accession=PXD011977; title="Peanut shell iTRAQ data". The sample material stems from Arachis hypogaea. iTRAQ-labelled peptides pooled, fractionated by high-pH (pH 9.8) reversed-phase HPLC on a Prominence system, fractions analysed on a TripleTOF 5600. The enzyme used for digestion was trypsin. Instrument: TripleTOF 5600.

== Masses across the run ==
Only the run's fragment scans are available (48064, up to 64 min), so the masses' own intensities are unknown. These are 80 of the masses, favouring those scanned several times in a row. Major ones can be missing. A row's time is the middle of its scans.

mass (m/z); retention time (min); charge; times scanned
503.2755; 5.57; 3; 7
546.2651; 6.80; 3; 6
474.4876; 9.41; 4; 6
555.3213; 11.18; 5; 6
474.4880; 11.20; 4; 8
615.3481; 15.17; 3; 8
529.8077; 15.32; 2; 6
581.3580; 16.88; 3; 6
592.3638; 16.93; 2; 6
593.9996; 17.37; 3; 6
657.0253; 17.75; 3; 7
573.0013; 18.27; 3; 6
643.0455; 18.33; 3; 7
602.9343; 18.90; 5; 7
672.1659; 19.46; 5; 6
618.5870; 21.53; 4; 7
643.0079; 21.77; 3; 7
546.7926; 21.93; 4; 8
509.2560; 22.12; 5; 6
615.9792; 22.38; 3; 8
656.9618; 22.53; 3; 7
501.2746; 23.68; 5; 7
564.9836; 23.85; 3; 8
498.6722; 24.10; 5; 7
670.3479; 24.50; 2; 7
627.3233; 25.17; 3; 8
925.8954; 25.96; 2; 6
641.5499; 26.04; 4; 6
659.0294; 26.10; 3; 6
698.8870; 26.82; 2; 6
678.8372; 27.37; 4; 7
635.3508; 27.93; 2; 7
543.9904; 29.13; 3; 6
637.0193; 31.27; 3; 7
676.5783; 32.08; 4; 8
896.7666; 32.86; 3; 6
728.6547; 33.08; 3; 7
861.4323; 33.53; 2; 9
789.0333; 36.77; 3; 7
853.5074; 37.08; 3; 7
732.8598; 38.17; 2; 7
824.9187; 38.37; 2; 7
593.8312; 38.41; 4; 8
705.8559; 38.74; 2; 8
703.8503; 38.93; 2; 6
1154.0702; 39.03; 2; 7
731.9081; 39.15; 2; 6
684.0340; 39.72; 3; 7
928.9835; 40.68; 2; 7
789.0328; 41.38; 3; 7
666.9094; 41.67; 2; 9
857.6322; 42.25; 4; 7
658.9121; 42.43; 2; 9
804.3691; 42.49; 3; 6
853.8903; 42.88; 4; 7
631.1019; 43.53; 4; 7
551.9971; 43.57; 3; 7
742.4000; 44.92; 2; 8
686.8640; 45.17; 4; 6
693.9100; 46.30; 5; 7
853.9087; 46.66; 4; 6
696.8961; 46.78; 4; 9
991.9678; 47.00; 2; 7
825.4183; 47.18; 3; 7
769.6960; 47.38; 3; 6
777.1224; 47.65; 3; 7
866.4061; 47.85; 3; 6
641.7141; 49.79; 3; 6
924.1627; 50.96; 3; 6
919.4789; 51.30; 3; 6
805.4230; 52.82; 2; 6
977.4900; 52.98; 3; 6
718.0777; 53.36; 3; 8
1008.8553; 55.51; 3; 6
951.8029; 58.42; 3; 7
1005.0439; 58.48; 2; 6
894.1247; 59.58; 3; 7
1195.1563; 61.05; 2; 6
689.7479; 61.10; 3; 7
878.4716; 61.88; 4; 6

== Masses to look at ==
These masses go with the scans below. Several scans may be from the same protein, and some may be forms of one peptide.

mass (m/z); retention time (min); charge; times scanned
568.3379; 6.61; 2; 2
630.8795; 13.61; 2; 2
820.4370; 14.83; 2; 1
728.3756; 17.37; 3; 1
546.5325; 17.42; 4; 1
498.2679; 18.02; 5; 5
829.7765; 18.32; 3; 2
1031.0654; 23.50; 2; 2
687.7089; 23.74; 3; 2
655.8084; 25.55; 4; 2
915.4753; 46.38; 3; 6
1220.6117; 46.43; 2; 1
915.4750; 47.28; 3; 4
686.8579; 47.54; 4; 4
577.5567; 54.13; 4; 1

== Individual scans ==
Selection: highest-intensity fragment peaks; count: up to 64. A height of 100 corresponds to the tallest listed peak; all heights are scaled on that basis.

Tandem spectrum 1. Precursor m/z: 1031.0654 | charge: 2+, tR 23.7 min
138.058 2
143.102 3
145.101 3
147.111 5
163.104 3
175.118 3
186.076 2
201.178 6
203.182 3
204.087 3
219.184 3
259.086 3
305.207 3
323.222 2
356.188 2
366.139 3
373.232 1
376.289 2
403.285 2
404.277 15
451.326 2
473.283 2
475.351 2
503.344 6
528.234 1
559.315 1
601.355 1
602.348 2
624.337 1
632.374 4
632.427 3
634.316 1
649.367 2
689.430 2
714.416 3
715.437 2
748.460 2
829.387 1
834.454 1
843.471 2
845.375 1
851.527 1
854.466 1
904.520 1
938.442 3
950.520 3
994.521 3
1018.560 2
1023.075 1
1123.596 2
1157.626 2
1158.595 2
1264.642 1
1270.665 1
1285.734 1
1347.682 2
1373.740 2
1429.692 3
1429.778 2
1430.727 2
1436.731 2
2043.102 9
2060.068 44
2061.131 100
Assigned peaks: y_1 +R (175.12), y_4 +NLA (473.28), y_6 +IQ (714.42), y_7 +E (843.47), y_10 +NSI (1157.63), b_1 +(itraq8)-V (404.28), b_2 +V (503.34), b_6 (904.52), b_7 +N (1018.56), b_10 +SIE (1347.68), a_1 (376.29), a_2 (475.35)
Best hit: (itraq8)-VVEGSQNSIEIQNLAR - good
From: Cysteine proteinase inhibitor (Ahy_B04g073231, A0A444ZPW8)

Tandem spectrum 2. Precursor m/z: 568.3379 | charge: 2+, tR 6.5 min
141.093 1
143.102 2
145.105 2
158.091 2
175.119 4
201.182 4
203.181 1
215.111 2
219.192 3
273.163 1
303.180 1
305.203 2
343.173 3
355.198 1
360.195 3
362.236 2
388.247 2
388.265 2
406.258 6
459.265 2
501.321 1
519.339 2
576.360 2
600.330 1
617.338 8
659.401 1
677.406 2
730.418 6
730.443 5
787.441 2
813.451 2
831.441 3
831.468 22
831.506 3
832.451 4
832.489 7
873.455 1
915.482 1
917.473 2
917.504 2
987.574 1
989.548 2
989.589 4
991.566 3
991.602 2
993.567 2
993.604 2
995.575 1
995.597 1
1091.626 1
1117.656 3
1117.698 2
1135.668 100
Assigned peaks: y_1 +R (175.12), y_3 +AG (303.18), y_4 +G (360.20), y_5 +V (459.27), y_7 +GT (617.34), y_8 +I (730.42), b_1 +(itraq8)-T (406.26), b_2 +I (519.34), b_3 +G (576.36), b_4 +T (677.41), y_1-NH3 (158.09), y_2-NH3 (215.11), y_4-NH3 (343.17), b_4-H2O (659.40), prec (1135.67)
Best hit: (itraq8)-TIGTVGAGR - firm
From: Formate dehydrogenase, mitochondrial (Ahy_A05g022553, A0A444Z225)

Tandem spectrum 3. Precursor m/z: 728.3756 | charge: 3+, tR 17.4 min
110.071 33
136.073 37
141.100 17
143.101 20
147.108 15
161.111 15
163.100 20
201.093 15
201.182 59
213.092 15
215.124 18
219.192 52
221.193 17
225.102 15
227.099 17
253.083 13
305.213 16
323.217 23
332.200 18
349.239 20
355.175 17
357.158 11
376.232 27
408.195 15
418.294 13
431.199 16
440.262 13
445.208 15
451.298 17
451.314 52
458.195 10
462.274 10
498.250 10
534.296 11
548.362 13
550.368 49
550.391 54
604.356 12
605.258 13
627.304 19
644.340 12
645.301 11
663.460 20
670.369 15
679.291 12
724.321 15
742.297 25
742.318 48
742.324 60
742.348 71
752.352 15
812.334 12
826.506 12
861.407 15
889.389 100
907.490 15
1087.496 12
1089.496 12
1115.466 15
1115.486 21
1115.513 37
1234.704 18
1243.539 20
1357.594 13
Assigned peaks: y_1 +K(itraq8) (451.31), y_2 +V (550.39), y_3 +I (663.46), b_4 (498.25), b_5 +E (627.30), b_6 +D (742.32), b_7 +F (889.39), b_7^2 (445.21), b_9 +PE (1115.49), b_10 +Q (1243.54), b_11 +N (1357.59), b_11^2 (679.29), y_5-NH3^2 (462.27), b_6-H2O (724.32), a_9 (1087.50), internal RGED (458.20), immonium H (110.07), immonium Y (136.07), cleaved tag (305.21)
Best hit: HFRGEDFPEQNYIVK(itraq8) - firm
From: Formate dehydrogenase, mitochondrial (Ahy_A05g022553, A0A444Z225)

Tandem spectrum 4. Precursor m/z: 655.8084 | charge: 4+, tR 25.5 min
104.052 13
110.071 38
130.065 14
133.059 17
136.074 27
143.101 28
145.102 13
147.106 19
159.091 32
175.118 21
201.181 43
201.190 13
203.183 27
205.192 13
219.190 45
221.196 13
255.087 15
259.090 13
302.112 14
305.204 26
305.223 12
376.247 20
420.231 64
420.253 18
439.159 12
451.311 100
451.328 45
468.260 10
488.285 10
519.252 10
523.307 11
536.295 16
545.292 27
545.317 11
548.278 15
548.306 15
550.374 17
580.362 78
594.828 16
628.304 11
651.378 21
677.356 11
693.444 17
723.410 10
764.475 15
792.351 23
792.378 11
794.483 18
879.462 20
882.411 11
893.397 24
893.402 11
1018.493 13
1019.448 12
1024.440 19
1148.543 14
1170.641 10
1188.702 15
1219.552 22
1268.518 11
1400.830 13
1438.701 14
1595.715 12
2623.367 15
Assigned peaks: y_1 +K(itraq8) (451.31), y_2 +E (580.36), y_3 +L (693.44), y_4 +T (794.48), b_1 +(itraq8)-D (420.23), b_2 +Q (548.31), b_4 +ED (792.38), b_5 +T (893.40), b_6 +M (1024.44), b_8 +ED (1268.52), immonium M (104.05), immonium W (159.09)
Best hit: (itraq8)-DQEDTMEDWDQETLEK(itraq8) - firm
From: C3H1-type domain-containing protein (Ahy_A06g025934, A0A444YNC3)

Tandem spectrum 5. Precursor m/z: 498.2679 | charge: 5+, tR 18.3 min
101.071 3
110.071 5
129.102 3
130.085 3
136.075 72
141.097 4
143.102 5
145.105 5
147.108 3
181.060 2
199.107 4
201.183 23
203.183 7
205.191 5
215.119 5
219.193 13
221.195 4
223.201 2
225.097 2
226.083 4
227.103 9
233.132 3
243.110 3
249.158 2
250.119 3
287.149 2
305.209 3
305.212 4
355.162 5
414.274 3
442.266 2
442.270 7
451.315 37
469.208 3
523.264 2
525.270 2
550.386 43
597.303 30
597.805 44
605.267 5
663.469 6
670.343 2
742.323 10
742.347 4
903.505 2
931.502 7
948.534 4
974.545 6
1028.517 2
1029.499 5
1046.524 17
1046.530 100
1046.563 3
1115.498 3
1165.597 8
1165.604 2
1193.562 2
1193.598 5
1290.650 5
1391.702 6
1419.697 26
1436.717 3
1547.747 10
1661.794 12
Relative to scan 3, the neutral mass is about 304.20 Da heavier. The peaks in common include scan 3's y_1, y_2 and y_3. Shifted by that mass, divided by the ion's charge: scan 3's b_5 to 931.50, b_6 to 1046.53, b_7 to 1193.60, b_7^2 to 597.30, b_9 to 1419.70.
Assigned peaks: y_1 +K(itraq8) (451.32), y_2 +V (550.39), y_3 +I (663.47), b_1 +(itraq8)-H (442.27), b_5 (931.50), b_6 +D (1046.53), b_7 +F (1193.60), b_7^2 (597.30), b_8 +P (1290.65), b_9 +E (1419.70), b_10 +Q (1547.75), b_11 +N (1661.79), b_6-H2O (1028.52), b_6-NH3 (1029.50), a_1 (414.27), a_5 (903.51), a_7 (1165.60), a_9 (1391.70), internal PE-CO (199.11), internal PE (227.10), internal QN (243.11), internal PEQ (355.16), immonium Q (101.07), immonium H (110.07), immonium Y (136.08), cleaved tag (305.21)
Best hit: (itraq8)-HFRGEDFPEQNYIVK(itraq8) - firm
From: Formate dehydrogenase, mitochondrial (Ahy_A05g022553, A0A444Z225)

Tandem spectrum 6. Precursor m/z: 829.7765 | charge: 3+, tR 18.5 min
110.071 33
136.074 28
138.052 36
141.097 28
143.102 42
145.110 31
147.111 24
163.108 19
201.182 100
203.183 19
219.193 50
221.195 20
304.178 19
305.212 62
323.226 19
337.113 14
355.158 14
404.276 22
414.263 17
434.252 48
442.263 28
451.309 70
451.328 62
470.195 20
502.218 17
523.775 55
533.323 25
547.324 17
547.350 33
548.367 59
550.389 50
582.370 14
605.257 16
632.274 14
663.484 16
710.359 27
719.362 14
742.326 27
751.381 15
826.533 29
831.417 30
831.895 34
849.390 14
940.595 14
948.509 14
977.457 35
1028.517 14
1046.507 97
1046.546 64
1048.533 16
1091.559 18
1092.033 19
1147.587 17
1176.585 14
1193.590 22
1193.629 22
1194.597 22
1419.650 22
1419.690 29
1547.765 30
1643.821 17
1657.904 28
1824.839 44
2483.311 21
Same neutral mass as scan 5, in a different charge state and at about the same time. Shared peaks include that scan's b_1, b_6, b_7, b_9, b_10, y_1 and y_2.
Assigned peaks: y_1 +K(itraq8) (451.31), y_2 +V (550.39), y_4 +YI (826.53), y_5 +N (940.60), b_1 +(itraq8)-H (442.26), b_6 (1046.55), b_6^2 (523.78), b_7 +F (1193.59), b_9 +PE (1419.69), b_9^2 (710.36), b_10 +Q (1547.77), b_11^2 +N (831.42), b_12 +Y (1824.84), b_6-H2O (1028.52), b_7-NH3 (1176.59), internal PEQNY (632.27), immonium H (110.07), immonium Y (136.07), cleaved tag (305.21), b_7 iso1 (1194.60)
Best hit: (itraq8)-HFRGEDFPEQNYIVK(itraq8) - firm
From: Formate dehydrogenase, mitochondrial (Ahy_A05g022553, A0A444Z225)

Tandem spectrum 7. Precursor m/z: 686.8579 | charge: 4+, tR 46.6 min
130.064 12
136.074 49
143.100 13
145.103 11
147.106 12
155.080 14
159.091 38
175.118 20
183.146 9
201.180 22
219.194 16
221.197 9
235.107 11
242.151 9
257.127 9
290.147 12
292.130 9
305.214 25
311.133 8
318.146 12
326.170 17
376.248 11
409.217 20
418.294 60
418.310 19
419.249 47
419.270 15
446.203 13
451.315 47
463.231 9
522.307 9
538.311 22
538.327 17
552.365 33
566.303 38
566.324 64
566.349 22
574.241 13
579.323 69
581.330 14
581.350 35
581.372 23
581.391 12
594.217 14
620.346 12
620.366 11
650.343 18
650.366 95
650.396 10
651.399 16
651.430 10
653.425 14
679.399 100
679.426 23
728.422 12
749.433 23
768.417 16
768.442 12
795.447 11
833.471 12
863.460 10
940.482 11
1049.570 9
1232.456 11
Assigned peaks: y_1 +R (175.12), y_3 +AY (409.22), y_4 +I (522.31), y_5 +G (579.32), y_6 +A (650.37), y_7 +V (749.43), y_8 +N (863.46), y_9 +W (1049.57), b_1 +(itraq8)-N (419.25), b_2 +F (566.32), b_3 +L (679.40), b_5 +PG (833.47), a_2 (538.33), internal PG (155.08), internal AY (235.11), internal AGI (242.15), internal YQ (292.13), internal PGY (318.15), internal PGYQ (446.20), immonium Y (136.07), immonium W (159.09)
Best hit: (itraq8)-NFLPGYQQAVTGDWNVAGIAYR - firm
From: Formate dehydrogenase, mitochondrial (Ahy_A05g022553, A0A444Z225)

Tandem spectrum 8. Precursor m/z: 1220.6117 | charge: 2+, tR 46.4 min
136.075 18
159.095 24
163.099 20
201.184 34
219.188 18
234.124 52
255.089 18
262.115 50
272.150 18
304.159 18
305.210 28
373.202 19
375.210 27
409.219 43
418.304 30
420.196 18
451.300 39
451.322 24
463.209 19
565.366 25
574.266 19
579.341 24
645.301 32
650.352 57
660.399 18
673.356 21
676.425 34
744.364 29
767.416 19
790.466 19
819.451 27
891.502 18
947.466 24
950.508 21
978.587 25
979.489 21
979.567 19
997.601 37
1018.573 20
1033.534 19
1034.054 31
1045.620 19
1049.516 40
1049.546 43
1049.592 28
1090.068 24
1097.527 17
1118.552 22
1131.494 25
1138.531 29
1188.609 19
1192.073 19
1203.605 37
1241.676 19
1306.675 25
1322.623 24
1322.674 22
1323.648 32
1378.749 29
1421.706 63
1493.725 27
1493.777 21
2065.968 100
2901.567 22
Assigned peaks: y_3 +AYR (409.22), y_6 +AGI (650.35), y_9 +WNV (1049.55), y_12 +TGD (1322.67), y_13 +V (1421.71), y_19 (2065.97), y_20^2 +L (1090.07), b_2 +NF (262.12), b_3 +L (375.21), b_10 (1118.55), y_11-H2O (1203.61), y_17-H2O^2 (947.47), a_2 (234.12), immonium Y (136.08)
Best hit: NFLPGYQQAVTGDWNVAGIAYR - tentative
From: Formate dehydrogenase, mitochondrial (Ahy_A05g022553, A0A444Z225), if the peptide is right

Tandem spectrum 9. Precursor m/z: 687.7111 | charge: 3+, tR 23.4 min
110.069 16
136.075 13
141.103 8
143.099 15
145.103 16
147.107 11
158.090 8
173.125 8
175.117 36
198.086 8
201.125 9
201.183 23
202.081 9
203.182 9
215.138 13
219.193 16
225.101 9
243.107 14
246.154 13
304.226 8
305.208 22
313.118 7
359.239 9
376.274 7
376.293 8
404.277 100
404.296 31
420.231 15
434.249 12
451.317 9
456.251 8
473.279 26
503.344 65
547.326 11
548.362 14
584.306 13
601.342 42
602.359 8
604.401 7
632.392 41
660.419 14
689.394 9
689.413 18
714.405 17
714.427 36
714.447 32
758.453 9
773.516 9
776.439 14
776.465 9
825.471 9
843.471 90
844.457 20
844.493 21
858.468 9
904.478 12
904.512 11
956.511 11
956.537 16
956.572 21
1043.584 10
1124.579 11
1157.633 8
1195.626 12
Same neutral mass as scan 1, in a different charge state and at about the same time. The peaks in common include that scan's b_1, b_2, b_6, y_1, y_4, y_6, y_7 and y_10.
Assigned peaks: y_1 +R (175.12), y_2 +A (246.15), y_3 +L (359.24), y_4 +N (473.28), y_5 +Q (601.34), y_6 +I (714.43), y_7 +E (843.47), y_8 +I (956.54), y_9 +S (1043.58), y_10 +N (1157.63), b_1 +(itraq8)-V (404.28), b_2 +V (503.34), b_3 +E (632.39), b_4 +G (689.41), b_5 +S (776.44), b_6 +Q (904.51), y_1-NH3 (158.09), y_4-NH3 (456.25), y_5-NH3 (584.31), y_7-H2O (825.47), a_1 (376.29), a_3 (604.40), internal SI (201.13), internal NS (202.08), internal QN (243.11)
Best hit: (itraq8)-VVEGSQNSIEIQNLAR - firm
From: Cysteine proteinase inhibitor (Ahy_B04g073231, A0A444ZPW8)

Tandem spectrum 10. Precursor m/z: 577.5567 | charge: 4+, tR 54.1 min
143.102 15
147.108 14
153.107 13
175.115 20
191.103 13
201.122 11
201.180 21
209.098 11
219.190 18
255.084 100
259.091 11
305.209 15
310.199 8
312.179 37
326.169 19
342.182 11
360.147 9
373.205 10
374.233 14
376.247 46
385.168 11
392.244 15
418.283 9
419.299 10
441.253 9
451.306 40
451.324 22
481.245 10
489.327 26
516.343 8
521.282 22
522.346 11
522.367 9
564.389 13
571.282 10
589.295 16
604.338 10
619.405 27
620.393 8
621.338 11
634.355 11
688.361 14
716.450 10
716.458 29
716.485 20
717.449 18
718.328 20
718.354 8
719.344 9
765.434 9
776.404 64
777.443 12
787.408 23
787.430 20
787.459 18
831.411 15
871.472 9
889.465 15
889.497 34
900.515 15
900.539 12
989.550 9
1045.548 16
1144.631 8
Assigned peaks: y_2 +HR (312.18), y_6 (718.33), y_7 +L (831.41), y_9 +TI (1045.55), y_10 +V (1144.63), y_14^2 (787.41), b_1 +(itraq8)-S (392.24)
Best hit: (itraq8)-SQTITDNVVTILGSFDHR - good
From: Exocyst subunit Exo70 family protein (Ahy_B09g098469, A0A444XRB4)

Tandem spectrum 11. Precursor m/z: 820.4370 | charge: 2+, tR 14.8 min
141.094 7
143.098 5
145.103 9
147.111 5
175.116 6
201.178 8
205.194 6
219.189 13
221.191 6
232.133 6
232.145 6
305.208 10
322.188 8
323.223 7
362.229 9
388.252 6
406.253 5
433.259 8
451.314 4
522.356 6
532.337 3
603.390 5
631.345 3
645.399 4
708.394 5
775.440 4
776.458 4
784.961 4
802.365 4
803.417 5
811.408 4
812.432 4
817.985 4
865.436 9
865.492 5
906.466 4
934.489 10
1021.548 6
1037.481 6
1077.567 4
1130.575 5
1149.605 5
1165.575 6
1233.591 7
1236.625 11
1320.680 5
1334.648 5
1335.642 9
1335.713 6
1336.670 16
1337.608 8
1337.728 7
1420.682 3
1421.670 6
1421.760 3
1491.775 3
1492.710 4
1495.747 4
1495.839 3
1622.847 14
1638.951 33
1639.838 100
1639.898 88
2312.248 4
Assigned peaks: y_1 +R (175.12), y_6 (631.35), y_8 +SF (865.44), y_10 +GD (1037.48), y_11 +Q (1165.58), b_1 +(itraq8)-G (362.23), b_5 (775.44), b_10-H2O (1233.59), b_11-H2O (1334.65), b_11-NH3 (1335.64), prec-H2O^2 (811.41), prec (1639.84), cleaved tag (305.21)
Best hit: (itraq8)-GLQGDSFQGGTLR - good
From: Fibronectin type III-like domain-containing protein (Ahy_A07g033557, A0A445C9U1)

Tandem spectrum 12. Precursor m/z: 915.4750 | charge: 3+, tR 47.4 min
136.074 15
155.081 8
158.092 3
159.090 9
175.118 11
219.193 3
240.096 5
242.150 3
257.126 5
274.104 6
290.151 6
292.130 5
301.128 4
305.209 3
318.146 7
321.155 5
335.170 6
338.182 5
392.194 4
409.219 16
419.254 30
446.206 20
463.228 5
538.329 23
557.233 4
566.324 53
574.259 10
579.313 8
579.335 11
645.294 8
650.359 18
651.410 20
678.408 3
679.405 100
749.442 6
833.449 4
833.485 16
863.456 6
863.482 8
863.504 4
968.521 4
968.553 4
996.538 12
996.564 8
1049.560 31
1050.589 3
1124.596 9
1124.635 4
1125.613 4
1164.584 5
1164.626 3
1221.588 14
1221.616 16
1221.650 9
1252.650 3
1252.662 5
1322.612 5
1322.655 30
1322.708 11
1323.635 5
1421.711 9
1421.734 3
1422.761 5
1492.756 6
Same neutral mass as scan 7, in a different charge state. Recurring here: that scan's b_3, b_5, y_1, y_3, y_5, y_6, y_7 and y_9.
Assigned peaks: y_1 +R (175.12), y_2 +Y (338.18), y_3 +A (409.22), y_5 +GI (579.34), y_6 +A (650.36), y_7 +V (749.44), y_8 +N (863.48), y_9 +W (1049.56), y_10 +D (1164.58), y_11 +G (1221.59), y_12 +T (1322.66), y_13 +V (1421.71), y_14 +A (1492.76), b_1 +(itraq8)-N (419.25), b_2 +F (566.32), b_3 +L (679.41), b_5 +PG (833.49), b_6 +Y (996.54), b_7 +Q (1124.60), b_8 +Q (1252.66), b_10 +AV (1422.76), y_1-NH3 (158.09), y_2-NH3 (321.16), y_3-NH3 (392.19), a_2 (538.33), a_3 (651.41), a_6 (968.55), internal PG (155.08), internal AGI (242.15), internal QQ (257.13), internal TGD (274.10), internal YQ (292.13), internal WN (301.13), internal PGY (318.15), internal PGYQ (446.21), internal PGYQQ (574.26), immonium Y (136.07), immonium W (159.09)
Best hit: (itraq8)-NFLPGYQQAVTGDWNVAGIAYR - firm
From: Formate dehydrogenase, mitochondrial (Ahy_A05g022553, A0A444Z225)

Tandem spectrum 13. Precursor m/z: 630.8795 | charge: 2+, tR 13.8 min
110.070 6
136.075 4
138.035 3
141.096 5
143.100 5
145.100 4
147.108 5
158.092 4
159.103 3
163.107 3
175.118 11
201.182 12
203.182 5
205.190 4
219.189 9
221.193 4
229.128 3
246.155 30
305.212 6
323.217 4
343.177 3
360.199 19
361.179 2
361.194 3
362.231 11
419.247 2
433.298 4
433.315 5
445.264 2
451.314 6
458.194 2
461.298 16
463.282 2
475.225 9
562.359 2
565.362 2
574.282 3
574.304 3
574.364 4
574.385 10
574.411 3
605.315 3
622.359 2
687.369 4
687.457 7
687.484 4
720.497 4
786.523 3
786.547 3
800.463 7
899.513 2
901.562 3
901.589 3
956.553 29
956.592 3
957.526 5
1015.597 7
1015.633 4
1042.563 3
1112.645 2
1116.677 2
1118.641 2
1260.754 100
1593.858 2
Assigned peaks: y_1 +R (175.12), y_2 +A (246.16), y_3 +N (360.20), y_4 +N(deam) (475.23), y_5 +V (574.30), y_6 +I (687.37), y_7 +L (800.46), b_1 +(itraq8)-G (362.23), b_2 +V (461.30), b_3 +L (574.39), b_4 +I (687.48), b_5 +V (786.55), b_6 +N(deam) (901.56), b_7 +N (1015.60), y_1-NH3 (158.09), y_2-NH3 (229.13), y_3-NH3 (343.18), y_4-NH3 (458.19), a_2 (433.32), prec-NH3^2 (622.36), prec (1260.75), cleaved tag (305.21)
Best hit: (itraq8)-GVLIVN(deam)NAR - firm
From: Formate dehydrogenase, mitochondrial (Ahy_A05g022553, A0A444Z225)

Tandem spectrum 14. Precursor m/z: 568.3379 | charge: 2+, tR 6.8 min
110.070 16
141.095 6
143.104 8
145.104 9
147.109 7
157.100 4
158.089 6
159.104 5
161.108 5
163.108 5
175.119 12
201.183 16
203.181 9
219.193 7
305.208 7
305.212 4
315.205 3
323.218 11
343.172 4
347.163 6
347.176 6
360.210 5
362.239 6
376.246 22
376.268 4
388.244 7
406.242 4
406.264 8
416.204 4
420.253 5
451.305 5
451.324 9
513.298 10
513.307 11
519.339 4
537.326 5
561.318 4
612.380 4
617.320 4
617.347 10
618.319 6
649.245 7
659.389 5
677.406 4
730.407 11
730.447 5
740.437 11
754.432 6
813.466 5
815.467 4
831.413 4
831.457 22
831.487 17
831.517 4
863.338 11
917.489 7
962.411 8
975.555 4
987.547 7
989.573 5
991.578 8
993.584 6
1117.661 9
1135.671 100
Same precursor as scan 2 and at about the same time. Recurring here: scan 2's b_1, b_2, b_4, y_1, y_7 and y_8.
Assigned peaks: y_1 +R (175.12), y_7 (617.35), y_8 +I (730.41), b_1 +(itraq8)-T (406.26), b_2 +I (519.34), b_4 +GT (677.41), y_4-NH3 (343.17), prec (1135.67), cleaved tag (305.21)
Best hit: (itraq8)-TIGTVGAGR - good
From: Formate dehydrogenase, mitochondrial (Ahy_A05g022553, A0A444Z225)

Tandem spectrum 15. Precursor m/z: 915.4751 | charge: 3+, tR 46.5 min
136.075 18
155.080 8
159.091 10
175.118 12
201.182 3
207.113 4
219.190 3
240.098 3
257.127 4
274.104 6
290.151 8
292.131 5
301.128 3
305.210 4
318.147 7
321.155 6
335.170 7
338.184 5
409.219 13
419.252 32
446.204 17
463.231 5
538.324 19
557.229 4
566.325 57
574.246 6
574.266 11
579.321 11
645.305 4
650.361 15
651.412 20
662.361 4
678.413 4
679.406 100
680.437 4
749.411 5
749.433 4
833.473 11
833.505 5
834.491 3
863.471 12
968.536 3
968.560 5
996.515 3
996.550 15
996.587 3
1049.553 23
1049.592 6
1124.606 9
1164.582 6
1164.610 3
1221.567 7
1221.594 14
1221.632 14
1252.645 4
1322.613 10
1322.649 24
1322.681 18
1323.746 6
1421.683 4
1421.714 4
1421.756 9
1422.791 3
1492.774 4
The same precursor as scan 12. Shared peaks include that scan's y_7, y_8, y_9, y_10, y_11, y_12, y_13 and y_14.
Assigned peaks: y_1 +R (175.12), y_2 +Y (338.18), y_3 +A (409.22), y_5 +GI (579.32), y_6 +A (650.36), y_7 +V (749.43), y_8 +N (863.47), y_9 +W (1049.55), y_10 +D (1164.58), y_11 +G (1221.59), y_12 +T (1322.65), y_13 +V (1421.71), y_14 +A (1492.77), b_1 +(itraq8)-N (419.25), b_2 +F (566.33), b_3 +L (679.41), b_5 +PG (833.47), b_6 +Y (996.55), b_7 +Q (1124.61), b_8 +Q (1252.65), b_10 +AV (1422.79), y_2-NH3 (321.16), a_2 (538.32), a_3 (651.41), internal PG (155.08), internal TGD (274.10), internal YQ (292.13), internal WN (301.13), internal PGY (318.15), internal PGYQ (446.20), immonium Y (136.08), immonium W (159.09), cleaved tag (305.21)
Best hit: (itraq8)-NFLPGYQQAVTGDWNVAGIAYR - firm
From: Formate dehydrogenase, mitochondrial (Ahy_A05g022553, A0A444Z225)

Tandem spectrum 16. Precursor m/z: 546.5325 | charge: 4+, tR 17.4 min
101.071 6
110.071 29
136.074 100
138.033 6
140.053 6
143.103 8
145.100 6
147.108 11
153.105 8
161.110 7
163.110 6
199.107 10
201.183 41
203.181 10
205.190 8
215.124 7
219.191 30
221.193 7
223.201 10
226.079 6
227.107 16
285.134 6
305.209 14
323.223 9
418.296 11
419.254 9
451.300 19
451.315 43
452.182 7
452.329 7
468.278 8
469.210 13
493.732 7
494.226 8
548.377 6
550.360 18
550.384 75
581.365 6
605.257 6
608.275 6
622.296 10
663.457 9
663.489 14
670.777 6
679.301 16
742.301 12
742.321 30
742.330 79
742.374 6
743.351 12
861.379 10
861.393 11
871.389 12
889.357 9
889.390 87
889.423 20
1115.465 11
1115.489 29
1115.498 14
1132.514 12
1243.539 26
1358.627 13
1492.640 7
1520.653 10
The same neutral mass as scan 3, at another charge and at about the same time. Recurring here: scan 3's b_6, b_7, b_9, b_10, b_11^2, y_1 and y_2.
Assigned peaks: y_1 +K(itraq8) (451.32), y_2 +V (550.38), b_2 +HF (285.13), b_6 (742.33), b_7 +F (889.39), b_8^2 +P (493.73), b_9 +E (1115.49), b_10 +Q (1243.54), b_11^2 +N (679.30), b_12 +Y (1520.65), b_7-H2O (871.39), b_11-NH3^2 (670.78), a_7 (861.39), immonium Q (101.07), immonium H (110.07), immonium Y (136.07)
Best hit: HFRGEDFPEQNYIVK(itraq8) - firm
From: Formate dehydrogenase, mitochondrial (Ahy_A05g022553, A0A444Z225)

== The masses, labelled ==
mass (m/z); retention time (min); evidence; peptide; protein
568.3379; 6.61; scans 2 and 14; (itraq8)-TIGTVGAGR; Formate dehydrogenase, mitochondrial (A0A444Z225)
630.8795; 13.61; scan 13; (itraq8)-GVLIVN(deam)NAR; Formate dehydrogenase, mitochondrial (A0A444Z225)
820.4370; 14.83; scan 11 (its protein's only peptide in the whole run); (itraq8)-GLQGDSFQGGTLR; Fibronectin type III-like domain-containing protein (A0A445C9U1) (rests on one peptide)
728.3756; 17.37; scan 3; HFRGEDFPEQNYIVK(itraq8); Formate dehydrogenase, mitochondrial (A0A444Z225)
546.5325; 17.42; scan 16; HFRGEDFPEQNYIVK(itraq8); Formate dehydrogenase, mitochondrial (A0A444Z225)
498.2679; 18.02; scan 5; (itraq8)-HFRGEDFPEQNYIVK(itraq8); Formate dehydrogenase, mitochondrial (A0A444Z225)
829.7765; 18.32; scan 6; (itraq8)-HFRGEDFPEQNYIVK(itraq8); Formate dehydrogenase, mitochondrial (A0A444Z225)
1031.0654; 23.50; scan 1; (itraq8)-VVEGSQNSIEIQNLAR; Cysteine proteinase inhibitor (A0A444ZPW8)
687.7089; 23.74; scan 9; (itraq8)-VVEGSQNSIEIQNLAR; Cysteine proteinase inhibitor (A0A444ZPW8)
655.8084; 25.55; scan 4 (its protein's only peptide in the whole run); (itraq8)-DQEDTMEDWDQETLEK(itraq8); C3H1-type domain-containing protein (A0A444YNC3) (rests on one peptide)
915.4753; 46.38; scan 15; (itraq8)-NFLPGYQQAVTGDWNVAGIAYR; Formate dehydrogenase, mitochondrial (A0A444Z225)
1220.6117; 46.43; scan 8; NFLPGYQQAVTGDWNVAGIAYR (only a guess); Formate dehydrogenase, mitochondrial (A0A444Z225), if the peptide is right
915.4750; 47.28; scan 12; (itraq8)-NFLPGYQQAVTGDWNVAGIAYR; Formate dehydrogenase, mitochondrial (A0A444Z225)
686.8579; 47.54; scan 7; (itraq8)-NFLPGYQQAVTGDWNVAGIAYR; Formate dehydrogenase, mitochondrial (A0A444Z225)
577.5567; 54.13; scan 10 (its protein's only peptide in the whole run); (itraq8)-SQTITDNVVTILGSFDHR; Exocyst subunit Exo70 family protein (A0A444XRB4) (rests on one peptide)

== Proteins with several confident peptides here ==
- Scans 2, 3, 5, 6, 7, 12, 13, 14, 15 and 16: 4 peptides of Formate dehydrogenase, mitochondrial (Ahy_A05g022553, A0A444Z225). These scans cover residues 169-190, 198-206, 281-289 and 360-374 of its 383 residues. Scan 8 may belong here too.